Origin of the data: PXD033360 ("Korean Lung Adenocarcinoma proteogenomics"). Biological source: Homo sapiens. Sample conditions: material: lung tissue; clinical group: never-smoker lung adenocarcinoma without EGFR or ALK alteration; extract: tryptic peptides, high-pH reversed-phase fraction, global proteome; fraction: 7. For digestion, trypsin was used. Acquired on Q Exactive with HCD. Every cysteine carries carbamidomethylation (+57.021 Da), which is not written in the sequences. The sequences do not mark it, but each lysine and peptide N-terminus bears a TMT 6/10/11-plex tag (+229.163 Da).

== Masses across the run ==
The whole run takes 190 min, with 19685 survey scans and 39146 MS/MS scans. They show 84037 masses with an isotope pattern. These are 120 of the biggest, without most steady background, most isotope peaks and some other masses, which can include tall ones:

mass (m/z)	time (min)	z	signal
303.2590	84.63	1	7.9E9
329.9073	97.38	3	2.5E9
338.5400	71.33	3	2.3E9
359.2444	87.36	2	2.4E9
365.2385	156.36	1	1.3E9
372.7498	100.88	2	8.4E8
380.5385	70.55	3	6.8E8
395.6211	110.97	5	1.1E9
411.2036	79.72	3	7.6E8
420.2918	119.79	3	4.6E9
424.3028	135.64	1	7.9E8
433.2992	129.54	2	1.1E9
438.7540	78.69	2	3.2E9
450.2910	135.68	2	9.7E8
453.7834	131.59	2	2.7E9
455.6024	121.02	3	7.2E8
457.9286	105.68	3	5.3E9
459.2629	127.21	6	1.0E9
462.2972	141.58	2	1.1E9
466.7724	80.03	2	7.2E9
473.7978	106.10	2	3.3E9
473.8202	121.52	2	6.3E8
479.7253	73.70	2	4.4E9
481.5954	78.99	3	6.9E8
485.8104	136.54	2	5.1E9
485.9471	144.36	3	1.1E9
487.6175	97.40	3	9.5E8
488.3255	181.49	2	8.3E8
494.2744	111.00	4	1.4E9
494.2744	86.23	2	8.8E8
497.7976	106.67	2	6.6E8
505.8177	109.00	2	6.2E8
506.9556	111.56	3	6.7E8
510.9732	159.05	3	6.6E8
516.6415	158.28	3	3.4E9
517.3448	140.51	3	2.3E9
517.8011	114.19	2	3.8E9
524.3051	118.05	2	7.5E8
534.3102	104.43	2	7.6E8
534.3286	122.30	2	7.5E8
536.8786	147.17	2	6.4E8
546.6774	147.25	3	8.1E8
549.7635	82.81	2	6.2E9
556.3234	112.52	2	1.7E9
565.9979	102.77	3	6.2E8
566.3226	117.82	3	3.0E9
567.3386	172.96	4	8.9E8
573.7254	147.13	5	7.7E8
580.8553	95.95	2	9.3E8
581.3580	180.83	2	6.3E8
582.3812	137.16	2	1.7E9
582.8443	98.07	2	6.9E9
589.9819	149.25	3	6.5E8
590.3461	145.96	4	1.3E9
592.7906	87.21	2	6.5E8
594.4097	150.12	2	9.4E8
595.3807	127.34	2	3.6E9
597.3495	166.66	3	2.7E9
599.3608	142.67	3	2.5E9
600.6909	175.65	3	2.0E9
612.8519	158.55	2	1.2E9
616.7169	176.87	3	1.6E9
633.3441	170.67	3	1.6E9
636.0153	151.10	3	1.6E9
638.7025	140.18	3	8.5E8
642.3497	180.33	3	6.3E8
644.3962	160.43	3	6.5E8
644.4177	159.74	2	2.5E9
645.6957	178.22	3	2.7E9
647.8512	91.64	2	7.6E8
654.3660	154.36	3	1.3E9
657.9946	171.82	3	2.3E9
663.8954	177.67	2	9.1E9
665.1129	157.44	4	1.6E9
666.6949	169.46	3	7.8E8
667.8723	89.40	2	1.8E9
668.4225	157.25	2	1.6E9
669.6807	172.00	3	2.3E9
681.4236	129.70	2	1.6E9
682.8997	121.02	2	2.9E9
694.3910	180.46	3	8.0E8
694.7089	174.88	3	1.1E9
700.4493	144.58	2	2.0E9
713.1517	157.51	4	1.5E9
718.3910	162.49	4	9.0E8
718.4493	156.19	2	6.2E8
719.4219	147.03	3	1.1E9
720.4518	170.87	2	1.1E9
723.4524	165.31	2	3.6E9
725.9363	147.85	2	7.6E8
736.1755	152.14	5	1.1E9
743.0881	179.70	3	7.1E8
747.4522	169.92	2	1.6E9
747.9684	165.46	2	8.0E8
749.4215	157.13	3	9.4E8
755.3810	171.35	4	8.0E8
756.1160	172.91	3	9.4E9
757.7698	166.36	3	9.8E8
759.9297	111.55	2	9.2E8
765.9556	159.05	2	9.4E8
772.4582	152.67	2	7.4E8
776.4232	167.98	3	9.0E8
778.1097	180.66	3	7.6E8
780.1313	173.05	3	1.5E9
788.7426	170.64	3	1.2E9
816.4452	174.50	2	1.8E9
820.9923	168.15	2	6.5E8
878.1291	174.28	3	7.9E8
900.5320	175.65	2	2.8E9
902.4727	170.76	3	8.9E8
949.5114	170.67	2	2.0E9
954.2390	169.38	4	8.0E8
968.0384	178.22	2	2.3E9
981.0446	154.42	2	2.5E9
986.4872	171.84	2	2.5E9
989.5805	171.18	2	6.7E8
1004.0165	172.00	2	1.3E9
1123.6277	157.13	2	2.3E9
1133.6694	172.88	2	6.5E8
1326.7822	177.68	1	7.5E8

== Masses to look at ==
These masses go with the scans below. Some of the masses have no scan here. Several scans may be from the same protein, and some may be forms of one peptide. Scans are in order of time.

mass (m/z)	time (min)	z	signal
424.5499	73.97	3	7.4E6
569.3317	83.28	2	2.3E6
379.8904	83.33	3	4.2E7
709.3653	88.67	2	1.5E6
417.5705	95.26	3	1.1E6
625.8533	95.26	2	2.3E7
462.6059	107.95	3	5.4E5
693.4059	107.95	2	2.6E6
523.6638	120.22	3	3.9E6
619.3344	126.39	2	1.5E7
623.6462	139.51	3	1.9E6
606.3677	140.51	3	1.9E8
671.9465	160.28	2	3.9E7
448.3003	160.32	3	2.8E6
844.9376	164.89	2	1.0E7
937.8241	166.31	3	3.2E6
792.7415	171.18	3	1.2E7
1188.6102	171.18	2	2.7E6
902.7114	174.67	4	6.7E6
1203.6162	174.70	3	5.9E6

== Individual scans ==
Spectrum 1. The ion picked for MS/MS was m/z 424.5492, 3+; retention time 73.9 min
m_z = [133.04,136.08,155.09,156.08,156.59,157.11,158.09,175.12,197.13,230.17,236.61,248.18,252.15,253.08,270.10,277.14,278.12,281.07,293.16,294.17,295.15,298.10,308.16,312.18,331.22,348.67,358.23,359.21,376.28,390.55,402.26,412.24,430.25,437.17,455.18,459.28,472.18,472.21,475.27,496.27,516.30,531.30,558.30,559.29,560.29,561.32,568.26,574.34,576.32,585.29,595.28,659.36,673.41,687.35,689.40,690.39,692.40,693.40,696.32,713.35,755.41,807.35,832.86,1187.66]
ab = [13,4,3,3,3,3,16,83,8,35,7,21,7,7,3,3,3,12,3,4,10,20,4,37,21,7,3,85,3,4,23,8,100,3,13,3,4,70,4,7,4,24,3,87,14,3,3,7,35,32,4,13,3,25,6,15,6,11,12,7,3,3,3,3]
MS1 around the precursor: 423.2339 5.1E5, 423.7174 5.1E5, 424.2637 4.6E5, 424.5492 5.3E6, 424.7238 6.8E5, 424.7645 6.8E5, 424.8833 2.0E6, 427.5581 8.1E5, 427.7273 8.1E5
Peptide matches:
  EAEQLCHR (99%)
Assignments: [(430.25, "b2"), (559.29, "b3"), (359.21, "b1"), (175.12, "y1"), (472.21, "y3"), (312.18, "y2"), (230.17, "cleaved tag"), (585.29, "y4"), (687.35, "b4"), (531.30, "a3"), (402.26, "a2"), (331.22, "a1"), (298.10, "CH internal"), (158.09, "y1-NH3"), (133.04, "imm C(cam)"), (659.36, "a4"), (455.18, "y3-NH3"), (696.32, "y5-NH3"), (295.15, "y2-NH3"), (412.24, "b2-H2O"), (713.35, "y5"), (348.67, "y5-NH3++"), (236.61, "y3++"), (294.17, "y2-H2O"), (156.59, "y2++"), (270.10, "CH-CO internal"), (568.26, "y4-NH3"), (157.11, "y1-H2O")]

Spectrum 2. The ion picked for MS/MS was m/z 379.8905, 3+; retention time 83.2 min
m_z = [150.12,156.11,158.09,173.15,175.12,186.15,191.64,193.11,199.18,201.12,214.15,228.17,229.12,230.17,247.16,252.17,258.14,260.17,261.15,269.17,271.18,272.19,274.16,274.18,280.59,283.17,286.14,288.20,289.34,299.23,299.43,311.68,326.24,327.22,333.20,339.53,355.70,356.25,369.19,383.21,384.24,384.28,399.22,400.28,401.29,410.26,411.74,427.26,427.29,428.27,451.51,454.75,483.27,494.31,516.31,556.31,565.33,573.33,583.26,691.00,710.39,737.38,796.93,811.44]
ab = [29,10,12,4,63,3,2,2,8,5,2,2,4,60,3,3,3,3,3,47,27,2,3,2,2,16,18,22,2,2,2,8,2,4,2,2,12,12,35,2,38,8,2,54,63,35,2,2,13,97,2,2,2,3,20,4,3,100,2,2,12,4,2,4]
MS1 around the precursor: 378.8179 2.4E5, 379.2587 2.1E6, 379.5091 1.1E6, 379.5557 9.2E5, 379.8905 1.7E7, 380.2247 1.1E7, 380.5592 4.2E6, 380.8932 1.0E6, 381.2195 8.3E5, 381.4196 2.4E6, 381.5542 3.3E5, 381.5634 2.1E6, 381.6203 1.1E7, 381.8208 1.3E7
Peptide matches:
  PTHGDIIR (95%)
Assignments: [(573.33, "y5"), (428.27, "b2"), (175.12, "y1"), (401.29, "y3"), (230.17, "cleaved tag"), (400.28, "a2"), (410.26, "b2-H2O"), (369.19, "b5++"), (271.18, "y2-NH3"), (288.20, "y2"), (516.31, "y4"), (286.14, "GDI internal"), (283.17, "b3++"), (355.70, "y6++"), (710.39, "y6"), (158.09, "y1-NH3"), (311.68, "b4++"), (201.12, "DI-CO internal"), (327.22, "b1"), (737.38, "b5"), (811.44, "y7"), (556.31, "y5-NH3"), (229.12, "DI internal"), (565.33, "b3"), (274.16, "b3-H2O++"), (299.23, "a1"), (399.22, "GDII internal")]

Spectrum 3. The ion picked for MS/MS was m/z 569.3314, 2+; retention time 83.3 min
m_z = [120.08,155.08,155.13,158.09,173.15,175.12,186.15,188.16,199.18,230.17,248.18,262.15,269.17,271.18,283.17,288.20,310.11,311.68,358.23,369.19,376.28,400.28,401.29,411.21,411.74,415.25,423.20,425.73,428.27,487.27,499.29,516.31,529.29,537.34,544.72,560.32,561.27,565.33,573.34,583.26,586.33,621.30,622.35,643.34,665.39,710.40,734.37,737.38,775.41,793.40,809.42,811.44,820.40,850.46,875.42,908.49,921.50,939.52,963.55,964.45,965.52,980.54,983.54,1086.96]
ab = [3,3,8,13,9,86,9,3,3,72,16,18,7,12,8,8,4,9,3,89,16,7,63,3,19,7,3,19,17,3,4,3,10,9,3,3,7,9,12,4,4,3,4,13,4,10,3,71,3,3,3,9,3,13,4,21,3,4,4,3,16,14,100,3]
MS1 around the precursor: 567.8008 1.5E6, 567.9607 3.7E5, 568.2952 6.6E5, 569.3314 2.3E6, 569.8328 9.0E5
Same neutral mass as scan 2, at another charge and at about the same time. Recurring here: that scan's b5++, y1, y2, y3, y4, y5, y6 and y7.
Peptide matches:
  PTHGDIIR (95%)
Assignments: [(369.19, "b5++"), (175.12, "y1"), (230.17, "cleaved tag"), (737.38, "b5"), (401.29, "y3"), (425.73, "b6++"), (428.27, "b2"), (158.09, "y1-NH3"), (850.46, "b6"), (573.34, "y5"), (271.18, "y2-NH3"), (710.40, "y6"), (811.44, "y7"), (311.68, "b4++"), (537.34, "a3"), (565.33, "b3"), (288.20, "y2"), (400.28, "a2"), (499.29, "y4-NH3"), (963.55, "b7"), (310.11, "HGD internal"), (622.35, "b4"), (423.20, "HGDI internal"), (560.32, "precursor-H2O++"), (516.31, "y4")]

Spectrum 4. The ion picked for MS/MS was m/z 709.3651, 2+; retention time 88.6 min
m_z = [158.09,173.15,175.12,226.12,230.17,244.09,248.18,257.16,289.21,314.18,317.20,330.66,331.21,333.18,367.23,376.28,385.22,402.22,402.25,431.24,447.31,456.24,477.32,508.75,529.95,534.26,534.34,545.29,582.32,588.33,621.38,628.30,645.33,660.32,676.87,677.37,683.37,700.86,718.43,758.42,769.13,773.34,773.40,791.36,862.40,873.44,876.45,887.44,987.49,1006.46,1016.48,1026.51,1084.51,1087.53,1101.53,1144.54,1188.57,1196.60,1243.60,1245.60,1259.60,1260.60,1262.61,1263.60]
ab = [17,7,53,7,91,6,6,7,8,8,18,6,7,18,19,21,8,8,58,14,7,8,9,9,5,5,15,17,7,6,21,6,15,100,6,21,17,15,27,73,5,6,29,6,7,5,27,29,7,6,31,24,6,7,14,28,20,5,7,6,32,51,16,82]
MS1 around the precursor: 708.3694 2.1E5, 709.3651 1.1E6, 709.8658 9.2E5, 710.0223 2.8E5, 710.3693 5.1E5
Peptide matches:
  SNNDINEAGVR (99%)
Assignments: [(660.32, "b4"), (230.17, "cleaved tag"), (758.42, "y7"), (402.25, "y4"), (175.12, "y1"), (1016.48, "b7"), (887.44, "b6"), (773.40, "b5"), (1144.54, "b9"), (317.20, "b1"), (158.09, "y1-NH3"), (545.29, "b3"), (700.86, "precursor-NH3++"), (645.33, "y6"), (1101.53, "y10"), (431.24, "b2"), (385.22, "y4-NH3"), (314.18, "y3-NH3"), (289.21, "a1"), (1243.60, "b10"), (257.16, "y2-NH3"), (331.21, "y3"), (987.49, "y9"), (1087.53, "b8"), (244.09, "NE internal"), (628.30, "y6-NH3"), (1084.51, "y10-NH3"), (873.44, "y8")]

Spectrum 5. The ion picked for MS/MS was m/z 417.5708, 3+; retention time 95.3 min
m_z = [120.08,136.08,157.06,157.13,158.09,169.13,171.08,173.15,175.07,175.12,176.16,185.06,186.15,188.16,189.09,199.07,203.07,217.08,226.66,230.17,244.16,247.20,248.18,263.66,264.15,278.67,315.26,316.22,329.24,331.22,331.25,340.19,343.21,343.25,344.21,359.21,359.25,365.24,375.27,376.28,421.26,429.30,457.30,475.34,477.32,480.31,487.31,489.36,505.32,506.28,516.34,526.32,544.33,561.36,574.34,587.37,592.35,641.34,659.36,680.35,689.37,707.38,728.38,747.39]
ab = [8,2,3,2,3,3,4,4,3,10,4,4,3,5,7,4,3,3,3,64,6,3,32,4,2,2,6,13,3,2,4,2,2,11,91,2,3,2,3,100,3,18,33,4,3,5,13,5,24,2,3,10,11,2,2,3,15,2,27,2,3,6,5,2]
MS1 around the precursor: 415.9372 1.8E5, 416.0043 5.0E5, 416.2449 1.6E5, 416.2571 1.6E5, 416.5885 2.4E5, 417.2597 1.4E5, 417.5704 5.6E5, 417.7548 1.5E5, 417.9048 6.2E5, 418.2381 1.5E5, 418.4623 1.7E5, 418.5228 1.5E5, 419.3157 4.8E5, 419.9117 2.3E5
Peptide matches:
  NLSDSEK (99%)
Assignments: [(376.28, "y1"), (344.21, "b1"), (230.17, "cleaved tag"), (457.30, "b2"), (659.36, "b4"), (505.32, "y2"), (429.30, "a2"), (592.35, "y3"), (316.22, "a1"), (487.31, "y2-H2O"), (544.33, "b3"), (526.32, "b3-H2O"), (189.09, "SE-CO internal"), (707.38, "y4"), (244.16, "y2-H2O++"), (728.38, "b5-H2O"), (185.06, "SD-H2O internal"), (199.07, "SE-H2O internal"), (516.34, "a3"), (217.08, "SE internal"), (175.07, "SD-CO internal"), (203.07, "SD internal"), (359.25, "y1-NH3"), (689.37, "y4-H2O"), (574.34, "y3-H2O"), (641.34, "b4-H2O")]

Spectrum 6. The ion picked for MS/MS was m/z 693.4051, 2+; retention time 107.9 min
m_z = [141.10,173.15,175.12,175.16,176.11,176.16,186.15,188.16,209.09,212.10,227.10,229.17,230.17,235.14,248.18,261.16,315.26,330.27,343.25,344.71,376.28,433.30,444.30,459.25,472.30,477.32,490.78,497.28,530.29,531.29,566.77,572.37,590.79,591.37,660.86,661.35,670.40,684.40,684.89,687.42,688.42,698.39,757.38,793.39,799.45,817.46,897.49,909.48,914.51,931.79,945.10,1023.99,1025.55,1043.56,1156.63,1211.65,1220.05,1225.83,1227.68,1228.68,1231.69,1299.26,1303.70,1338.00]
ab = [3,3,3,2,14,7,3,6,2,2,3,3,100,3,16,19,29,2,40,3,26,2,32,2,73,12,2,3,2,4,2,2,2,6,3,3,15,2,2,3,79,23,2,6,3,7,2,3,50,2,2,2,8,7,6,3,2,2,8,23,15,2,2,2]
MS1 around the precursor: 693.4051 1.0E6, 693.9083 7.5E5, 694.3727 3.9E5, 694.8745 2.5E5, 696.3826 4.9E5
Peptide matches:
  LEPEPNTK (99%)
Assignments: [(230.17, "cleaved tag"), (688.42, "y4"), (472.30, "b2"), (914.51, "y6"), (343.25, "b1"), (444.30, "a2"), (315.26, "a1"), (376.28, "y1"), (698.39, "b4"), (670.40, "a4"), (477.32, "y2"), (1025.55, "y7-H2O"), (817.46, "y5"), (1043.56, "y7"), (591.37, "y3"), (344.71, "y4++"), (227.10, "EP internal"), (799.45, "y5-H2O"), (909.48, "b6"), (684.40, "precursor-H2O++"), (212.10, "PN internal"), (684.89, "precursor-NH3++"), (209.09, "EP-H2O internal"), (897.49, "y6-NH3")]

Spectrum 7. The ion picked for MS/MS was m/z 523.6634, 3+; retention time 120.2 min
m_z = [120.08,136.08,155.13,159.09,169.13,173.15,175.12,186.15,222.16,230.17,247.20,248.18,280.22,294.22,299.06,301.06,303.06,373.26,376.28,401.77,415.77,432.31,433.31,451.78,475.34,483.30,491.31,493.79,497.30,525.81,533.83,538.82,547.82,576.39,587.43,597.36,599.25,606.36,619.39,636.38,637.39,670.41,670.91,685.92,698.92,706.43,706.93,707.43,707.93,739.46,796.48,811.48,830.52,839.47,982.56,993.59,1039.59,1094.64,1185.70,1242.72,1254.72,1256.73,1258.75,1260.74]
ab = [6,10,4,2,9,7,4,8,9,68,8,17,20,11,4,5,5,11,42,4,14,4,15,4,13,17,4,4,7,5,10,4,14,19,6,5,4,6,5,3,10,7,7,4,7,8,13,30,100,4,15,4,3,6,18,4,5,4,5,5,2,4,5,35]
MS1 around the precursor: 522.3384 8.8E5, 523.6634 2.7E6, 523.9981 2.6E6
Peptide matches:
  KWGYTVK (99%)
Assignments: [(230.17, "cleaved tag"), (376.28, "y1"), (576.39, "y3"), (982.56, "y6"), (796.48, "y5"), (547.82, "b5++"), (415.77, "b3++"), (475.34, "y2"), (294.22, "b1++"), (136.08, "imm Y"), (497.30, "b4++"), (587.43, "b1"), (597.36, "b6++"), (538.82, "b5-H2O++"), (993.59, "b4"), (1094.64, "b5"), (739.46, "y4"), (830.52, "b3"), (159.09, "imm W")]

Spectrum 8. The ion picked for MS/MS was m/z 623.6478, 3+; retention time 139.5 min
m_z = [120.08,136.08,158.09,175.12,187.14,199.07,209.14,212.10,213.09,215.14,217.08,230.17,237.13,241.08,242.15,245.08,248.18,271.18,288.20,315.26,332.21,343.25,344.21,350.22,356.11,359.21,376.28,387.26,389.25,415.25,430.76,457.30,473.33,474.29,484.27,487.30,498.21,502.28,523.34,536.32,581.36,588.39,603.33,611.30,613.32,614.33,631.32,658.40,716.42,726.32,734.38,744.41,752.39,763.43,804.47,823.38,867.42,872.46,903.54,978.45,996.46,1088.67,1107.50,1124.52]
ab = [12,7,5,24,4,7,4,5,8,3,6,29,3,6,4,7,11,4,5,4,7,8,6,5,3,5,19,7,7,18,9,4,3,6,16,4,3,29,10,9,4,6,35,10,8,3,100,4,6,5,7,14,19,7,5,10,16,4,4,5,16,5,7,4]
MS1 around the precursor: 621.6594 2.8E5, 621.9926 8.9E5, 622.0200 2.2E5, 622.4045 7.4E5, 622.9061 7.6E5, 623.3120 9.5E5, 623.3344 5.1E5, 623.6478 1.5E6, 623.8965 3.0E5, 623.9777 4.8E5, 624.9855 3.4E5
Peptide matches:
  GGASELQEDESFTLR with an M+1 precursor (99%)
Assignments: [(631.32, "b5"), (603.33, "a5"), (230.17, "cleaved tag"), (502.28, "b4"), (175.12, "y1"), (752.39, "y6"), (415.25, "b3"), (996.46, "y8"), (484.27, "b4-H2O"), (867.42, "y7"), (744.41, "b6"), (120.08, "imm F"), (536.32, "y4"), (613.32, "b5-H2O"), (245.08, "ED internal"), (199.07, "SE-H2O internal"), (1107.50, "y9-NH3"), (387.26, "a3"), (389.25, "y3"), (734.38, "y6-H2O"), (474.29, "a4"), (217.08, "SE internal"), (344.21, "b2"), (716.42, "a6"), (158.09, "y1-NH3"), (288.20, "y2"), (978.45, "y8-H2O"), (1124.52, "y9"), (872.46, "b7"), (242.15, "LQ internal"), (271.18, "y2-NH3"), (187.14, "TL-CO internal"), (215.14, "TL internal")]

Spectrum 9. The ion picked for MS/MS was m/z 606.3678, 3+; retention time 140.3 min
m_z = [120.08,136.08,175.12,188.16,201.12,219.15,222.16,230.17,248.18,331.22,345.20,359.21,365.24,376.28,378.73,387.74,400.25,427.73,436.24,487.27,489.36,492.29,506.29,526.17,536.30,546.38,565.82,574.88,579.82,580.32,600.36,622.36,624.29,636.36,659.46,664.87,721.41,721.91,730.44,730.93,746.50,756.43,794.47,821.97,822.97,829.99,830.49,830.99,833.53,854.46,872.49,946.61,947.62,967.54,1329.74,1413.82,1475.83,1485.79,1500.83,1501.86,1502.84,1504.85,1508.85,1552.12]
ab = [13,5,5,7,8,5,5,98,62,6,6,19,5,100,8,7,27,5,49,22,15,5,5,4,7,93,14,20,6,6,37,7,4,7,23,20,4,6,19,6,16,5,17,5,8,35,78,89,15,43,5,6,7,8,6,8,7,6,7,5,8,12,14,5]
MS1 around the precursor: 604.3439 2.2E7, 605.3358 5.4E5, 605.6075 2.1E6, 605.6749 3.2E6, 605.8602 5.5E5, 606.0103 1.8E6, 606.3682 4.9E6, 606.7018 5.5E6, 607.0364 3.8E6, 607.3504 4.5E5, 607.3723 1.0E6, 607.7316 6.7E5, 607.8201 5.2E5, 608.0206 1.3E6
Peptide matches:
  EQLRDISSIGLK (99%)
Assignments: [(376.28, "y1"), (230.17, "cleaved tag"), (546.38, "y3"), (436.24, "b5++"), (854.46, "b5-NH3"), (600.36, "b3"), (659.46, "y4"), (487.27, "b2"), (664.87, "b10++"), (359.21, "b1"), (746.50, "y5"), (833.53, "y6"), (489.36, "y2"), (201.12, "IS internal"), (967.54, "b6-NH3"), (378.73, "b4++"), (536.30, "b7++"), (947.62, "y7 13C"), (636.36, "b9++"), (580.32, "b8++ 13C"), (946.61, "y7"), (721.91, "b11++ 13C"), (331.22, "a1"), (579.82, "b8++"), (365.24, "y5-NH3++"), (427.73, "b5-NH3++"), (721.41, "b11++")]

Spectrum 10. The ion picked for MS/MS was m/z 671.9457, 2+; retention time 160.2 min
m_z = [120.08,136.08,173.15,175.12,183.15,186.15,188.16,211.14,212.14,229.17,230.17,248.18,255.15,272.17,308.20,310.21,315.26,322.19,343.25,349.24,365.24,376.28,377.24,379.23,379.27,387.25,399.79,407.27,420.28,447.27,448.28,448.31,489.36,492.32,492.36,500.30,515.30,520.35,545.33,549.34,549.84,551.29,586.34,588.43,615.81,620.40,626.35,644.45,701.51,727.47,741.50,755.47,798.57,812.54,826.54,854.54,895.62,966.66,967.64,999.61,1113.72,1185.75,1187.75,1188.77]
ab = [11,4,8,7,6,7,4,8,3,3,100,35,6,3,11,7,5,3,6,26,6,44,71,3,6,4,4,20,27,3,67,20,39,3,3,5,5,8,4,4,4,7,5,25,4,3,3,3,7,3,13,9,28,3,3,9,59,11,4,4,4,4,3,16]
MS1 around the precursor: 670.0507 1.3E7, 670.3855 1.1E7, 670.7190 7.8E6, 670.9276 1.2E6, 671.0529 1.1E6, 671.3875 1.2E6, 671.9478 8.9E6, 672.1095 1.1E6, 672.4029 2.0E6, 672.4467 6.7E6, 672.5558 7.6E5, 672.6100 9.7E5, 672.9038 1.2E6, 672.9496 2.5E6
Peptide matches:
  FAPPLVIK (99%)
Assignments: [(230.17, "cleaved tag"), (377.24, "b1"), (448.28, "b2"), (895.62, "y6"), (376.28, "y1"), (489.36, "y2"), (798.57, "y5"), (420.28, "a2"), (349.24, "a1"), (588.43, "y3"), (407.27, "PPLV internal"), (448.31, "y6++"), (120.08, "imm F"), (966.66, "y7"), (308.20, "PPL internal"), (854.54, "b6"), (755.47, "b5"), (211.14, "PL internal"), (520.35, "PPLVI internal"), (701.51, "y4"), (310.21, "PLV internal"), (183.15, "PL-CO internal"), (545.33, "b3"), (399.79, "y5++"), (379.23, "APPL internal"), (727.47, "a5"), (826.54, "a6")]

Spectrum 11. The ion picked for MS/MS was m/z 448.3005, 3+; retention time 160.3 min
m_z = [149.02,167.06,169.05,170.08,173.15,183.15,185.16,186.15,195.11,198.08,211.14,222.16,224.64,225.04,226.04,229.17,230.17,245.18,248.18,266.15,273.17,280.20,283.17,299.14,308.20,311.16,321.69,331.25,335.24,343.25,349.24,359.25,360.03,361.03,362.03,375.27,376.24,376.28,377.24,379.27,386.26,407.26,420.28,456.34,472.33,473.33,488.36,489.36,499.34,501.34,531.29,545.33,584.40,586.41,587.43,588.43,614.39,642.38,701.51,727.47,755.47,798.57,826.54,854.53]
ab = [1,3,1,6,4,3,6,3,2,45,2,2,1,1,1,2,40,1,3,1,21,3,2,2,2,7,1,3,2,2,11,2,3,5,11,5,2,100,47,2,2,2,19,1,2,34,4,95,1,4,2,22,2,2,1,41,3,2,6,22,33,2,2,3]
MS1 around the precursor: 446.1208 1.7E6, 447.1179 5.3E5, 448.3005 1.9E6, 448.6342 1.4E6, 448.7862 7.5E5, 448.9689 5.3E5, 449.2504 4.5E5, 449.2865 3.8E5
The same neutral mass as scan 10, at another charge and at about the same time. Shared peaks include that scan's b3, b5, b6, y1, y2, y3, y4 and y5.
Peptide matches:
  FAPPLVIK (99%)
Assignments: [(376.28, "y1"), (489.36, "y2"), (377.24, "b1"), (588.43, "y3"), (230.17, "cleaved tag"), (755.47, "b5"), (727.47, "a5"), (545.33, "b3"), (420.28, "a2"), (349.24, "a1"), (701.51, "y4"), (183.15, "PL-CO internal"), (614.39, "a4"), (854.53, "b6"), (359.25, "y1-NH3"), (308.20, "PPL internal"), (211.14, "PL internal"), (407.26, "PPLV internal"), (826.54, "a6"), (798.57, "y5"), (195.11, "PP internal"), (642.38, "b4"), (266.15, "APP internal"), (245.18, "y2++")]

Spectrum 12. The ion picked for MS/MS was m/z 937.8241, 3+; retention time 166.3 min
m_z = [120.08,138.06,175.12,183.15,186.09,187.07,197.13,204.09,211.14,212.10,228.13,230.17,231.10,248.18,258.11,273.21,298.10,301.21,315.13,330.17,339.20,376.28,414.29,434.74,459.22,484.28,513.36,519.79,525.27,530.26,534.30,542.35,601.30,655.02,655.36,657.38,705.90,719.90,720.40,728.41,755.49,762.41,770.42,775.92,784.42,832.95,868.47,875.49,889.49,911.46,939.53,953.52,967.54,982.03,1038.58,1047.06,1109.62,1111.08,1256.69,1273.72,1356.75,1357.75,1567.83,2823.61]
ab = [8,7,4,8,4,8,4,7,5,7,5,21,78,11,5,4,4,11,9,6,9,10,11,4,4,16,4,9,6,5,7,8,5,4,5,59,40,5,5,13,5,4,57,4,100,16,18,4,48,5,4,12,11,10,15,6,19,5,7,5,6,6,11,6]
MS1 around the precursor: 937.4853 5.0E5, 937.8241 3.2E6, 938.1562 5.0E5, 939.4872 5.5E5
Peptide matches:
  ALQDPNVAAFM[Oxidation]VEPIQGEAGVVVPD (80%)
  ALQDPNVAAFMVEP[Oxidation]IQGEAGVVVPD (10%)
Positional isomers that this scan does not fully resolve.
Assignments for the leading candidate: [(231.10, "y2"), (657.38, "b4"), (230.17, "cleaved tag"), (1109.62, "b9"), (868.47, "b6"), (1038.58, "b8"), (414.29, "b2"), (967.54, "b7"), (1567.83, "b13-CH4SO"), (301.21, "b1"), (339.20, "PIQ internal"), (315.13, "QGE internal"), (542.35, "b3"), (120.08, "imm F"), (1256.69, "b10"), (330.17, "y3"), (525.27, "PIQGE internal"), (228.13, "AGV internal"), (258.11, "GEA internal"), (273.21, "a1")]

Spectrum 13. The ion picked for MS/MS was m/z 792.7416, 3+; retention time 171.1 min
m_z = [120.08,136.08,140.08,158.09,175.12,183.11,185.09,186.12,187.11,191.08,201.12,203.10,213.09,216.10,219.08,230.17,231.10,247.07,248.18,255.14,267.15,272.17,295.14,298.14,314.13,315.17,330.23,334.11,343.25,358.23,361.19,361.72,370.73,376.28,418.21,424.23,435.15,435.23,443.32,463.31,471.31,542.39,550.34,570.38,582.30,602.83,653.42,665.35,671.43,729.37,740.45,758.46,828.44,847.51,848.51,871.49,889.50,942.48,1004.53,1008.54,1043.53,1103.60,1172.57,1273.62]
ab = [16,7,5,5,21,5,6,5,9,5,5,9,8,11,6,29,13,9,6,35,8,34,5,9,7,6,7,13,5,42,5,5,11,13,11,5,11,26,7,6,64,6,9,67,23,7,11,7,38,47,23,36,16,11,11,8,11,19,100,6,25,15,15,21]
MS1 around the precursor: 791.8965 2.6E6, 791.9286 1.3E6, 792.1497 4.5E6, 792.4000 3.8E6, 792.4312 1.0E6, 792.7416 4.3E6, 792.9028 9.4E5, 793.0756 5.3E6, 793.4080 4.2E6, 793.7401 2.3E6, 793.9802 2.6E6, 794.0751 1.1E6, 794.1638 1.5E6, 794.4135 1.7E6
Peptide matches:
  QLVTSMDVTETNVFFYPR (99%)
Assignments: [(1004.53, "b7"), (570.38, "b3"), (471.31, "b2"), (729.37, "y5"), (358.23, "b1"), (671.43, "b4"), (758.46, "b5"), (255.14, "y2-NH3"), (272.17, "y2"), (230.17, "cleaved tag"), (435.23, "y3"), (1043.53, "y8"), (582.30, "y4"), (740.45, "b5-H2O"), (175.12, "y1"), (1273.62, "y10"), (942.48, "y7"), (828.44, "y6"), (120.08, "imm F"), (1103.60, "b8"), (1172.57, "y9"), (231.10, "TE internal"), (334.11, "SMD internal"), (216.10, "TN internal"), (653.42, "b4-H2O"), (889.50, "b6"), (418.21, "y3-NH3"), (435.15, "TSMD internal"), (203.10, "TE-CO internal"), (247.07, "MD internal"), (267.15, "FF-CO internal"), (213.09, "TE-H2O internal"), (871.49, "b6-H2O"), (330.23, "a1"), (136.08, "imm Y"), (443.32, "a2"), (315.17, "TNV internal"), (219.08, "SM internal"), (542.39, "a3"), (295.14, "FF internal"), (361.19, "NVF internal"), (191.08, "SM-CO internal"), (201.12, "VT internal"), (183.11, "VT-H2O internal"), (158.09, "y1-NH3")]

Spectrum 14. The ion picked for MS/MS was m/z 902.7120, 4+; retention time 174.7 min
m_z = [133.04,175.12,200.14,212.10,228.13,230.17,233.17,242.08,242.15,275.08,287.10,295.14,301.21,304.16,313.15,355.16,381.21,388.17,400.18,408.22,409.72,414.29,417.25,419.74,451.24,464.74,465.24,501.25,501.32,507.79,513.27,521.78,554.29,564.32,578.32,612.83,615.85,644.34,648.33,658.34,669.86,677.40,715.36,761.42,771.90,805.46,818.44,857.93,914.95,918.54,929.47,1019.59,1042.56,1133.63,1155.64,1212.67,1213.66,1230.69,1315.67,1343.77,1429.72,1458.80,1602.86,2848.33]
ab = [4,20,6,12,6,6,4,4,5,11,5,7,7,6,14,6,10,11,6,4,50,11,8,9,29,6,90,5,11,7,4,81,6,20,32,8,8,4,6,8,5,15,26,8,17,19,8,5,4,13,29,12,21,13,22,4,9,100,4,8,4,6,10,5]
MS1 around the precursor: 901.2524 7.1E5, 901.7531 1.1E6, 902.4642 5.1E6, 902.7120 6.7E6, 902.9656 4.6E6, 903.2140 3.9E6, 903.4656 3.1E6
Peptide matches:
  AISCM[Oxidation]GQIICNLGDNLGSDLPNTLQIFLER (99%)
Assignments: [(1230.69, "y10"), (929.47, "b7-CH4SO"), (1155.64, "b9-CH4SO"), (1042.56, "b8-CH4SO"), (175.12, "y1"), (564.32, "y4"), (805.46, "y6"), (677.40, "y5"), (313.15, "PNT internal"), (1133.63, "y9"), (918.54, "y7"), (1019.59, "y8"), (501.32, "b3"), (388.17, "ICN internal"), (414.29, "b2"), (1602.86, "y14"), (1213.66, "y10-NH3"), (417.25, "y3"), (1343.77, "y11"), (615.85, "y10++"), (301.21, "b1"), (295.14, "PNT-H2O internal"), (230.17, "cleaved tag"), (1458.80, "y12"), (400.18, "NLGD internal"), (554.29, "PNTLQ internal"), (304.16, "y2"), (501.25, "IICN internal"), (287.10, "GDN internal"), (1315.67, "b10-CH4SO"), (1429.72, "b11-CH4SO"), (1212.67, "y10-H2O"), (133.04, "imm C(cam)")]

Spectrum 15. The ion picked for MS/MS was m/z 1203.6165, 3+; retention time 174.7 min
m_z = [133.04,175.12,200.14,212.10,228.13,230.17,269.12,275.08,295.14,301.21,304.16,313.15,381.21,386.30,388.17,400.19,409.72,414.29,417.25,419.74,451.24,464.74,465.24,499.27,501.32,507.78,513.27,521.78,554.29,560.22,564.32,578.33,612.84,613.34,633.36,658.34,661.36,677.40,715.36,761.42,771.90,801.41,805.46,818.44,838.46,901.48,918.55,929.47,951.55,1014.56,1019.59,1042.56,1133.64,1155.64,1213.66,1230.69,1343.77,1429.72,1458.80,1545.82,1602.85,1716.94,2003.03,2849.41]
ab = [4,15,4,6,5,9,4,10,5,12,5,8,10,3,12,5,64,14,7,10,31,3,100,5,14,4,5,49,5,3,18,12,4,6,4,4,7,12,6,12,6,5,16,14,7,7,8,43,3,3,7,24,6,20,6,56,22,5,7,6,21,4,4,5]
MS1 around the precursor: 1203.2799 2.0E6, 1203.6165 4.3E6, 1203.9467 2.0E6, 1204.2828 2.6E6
Peptide matches:
  AISCM[Oxidation]GQIICNLGDNLGSDLPNTLQIFLER with an M+1 precursor (80%)
  AISCM[Oxidation]GQIICNLGDN[Deamidated]LGSDLPNTLQIFLER (5%)
Deamidation and a 13C precursor both add about 1 Da.
Assignments for the leading candidate: [(1230.69, "y10"), (929.47, "b7-CH4SO"), (1042.56, "b8-CH4SO"), (1343.77, "y11"), (1602.85, "y14"), (1155.64, "b9-CH4SO"), (564.32, "y4"), (805.46, "y6"), (175.12, "y1"), (501.32, "b3"), (414.29, "b2"), (301.21, "b1"), (388.17, "ICN internal"), (677.40, "y5"), (230.17, "cleaved tag"), (918.55, "y7"), (313.15, "PNT internal"), (417.25, "y3"), (661.36, "b4"), (1019.59, "y8"), (1458.80, "y12"), (1545.82, "y13"), (1133.64, "y9"), (1213.66, "y10-NH3"), (304.16, "y2"), (801.41, "b6-CH4SO"), (400.19, "NLGD internal"), (554.29, "PNTLQ internal"), (1429.72, "b11-CH4SO"), (295.14, "PNT-H2O internal"), (133.04, "imm C(cam)"), (633.36, "a4"), (386.30, "a2")]

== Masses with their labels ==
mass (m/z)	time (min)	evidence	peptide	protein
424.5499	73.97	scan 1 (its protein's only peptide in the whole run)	EAEQLCHR	DEPTOR (rests on one peptide)
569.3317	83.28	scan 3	PTHGDIIR	OAT (or a close relative)
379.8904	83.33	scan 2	PTHGDIIR	OAT (or a close relative)
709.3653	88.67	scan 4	SNNDINEAGVR	RNH1
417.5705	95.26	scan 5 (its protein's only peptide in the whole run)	NLSDSEK	TFAM (rests on one peptide)
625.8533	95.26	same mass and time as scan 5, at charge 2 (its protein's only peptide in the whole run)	NLSDSEK	TFAM (rests on one peptide)
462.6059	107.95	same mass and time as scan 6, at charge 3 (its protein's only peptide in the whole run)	LEPEPNTK	STX18 (rests on one peptide)
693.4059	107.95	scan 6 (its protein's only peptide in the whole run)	LEPEPNTK	STX18 (rests on one peptide)
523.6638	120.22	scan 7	KWGYTVK	OAT
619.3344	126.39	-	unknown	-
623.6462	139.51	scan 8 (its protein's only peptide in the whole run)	GGASELQEDESFTLR with an M+1 precursor	LLGL2 (rests on one peptide)
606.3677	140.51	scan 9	EQLRDISSIGLK	CAND1
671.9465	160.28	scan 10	FAPPLVIK	OAT
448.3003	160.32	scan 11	FAPPLVIK	OAT
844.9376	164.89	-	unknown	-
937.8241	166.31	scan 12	ALQDPNVAAFM[Oxidation]VEPIQGEAGVVVPD (site uncertain)	OAT
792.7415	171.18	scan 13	QLVTSMDVTETNVFFYPR	SEC24C
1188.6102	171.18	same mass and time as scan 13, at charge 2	QLVTSMDVTETNVFFYPR	SEC24C
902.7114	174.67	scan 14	AISCM[Oxidation]GQIICNLGDNLGSDLPNTLQIFLER	CAND1
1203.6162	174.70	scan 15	AISCM[Oxidation]GQIICNLGDNLGSDLPNTLQIFLER with an M+1 precursor (uncertain)	CAND1

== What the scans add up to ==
- Scans 2, 3, 7, 10, 11 and 12: 4 peptides of Ornithine aminotransferase, mitochondrial (OAT, P04181). These scans cover residues 155-161, 218-242 and 406-421 of its 439 residues. 1 of the peptides could also come from a close relative.
- Scans 9, 14 and 15: 2 peptides of Cullin-associated NEDD8-dissociated protein 1 (CAND1, Q86VP6). These scans cover residues 100-111 and 589-618 of its 1230 residues.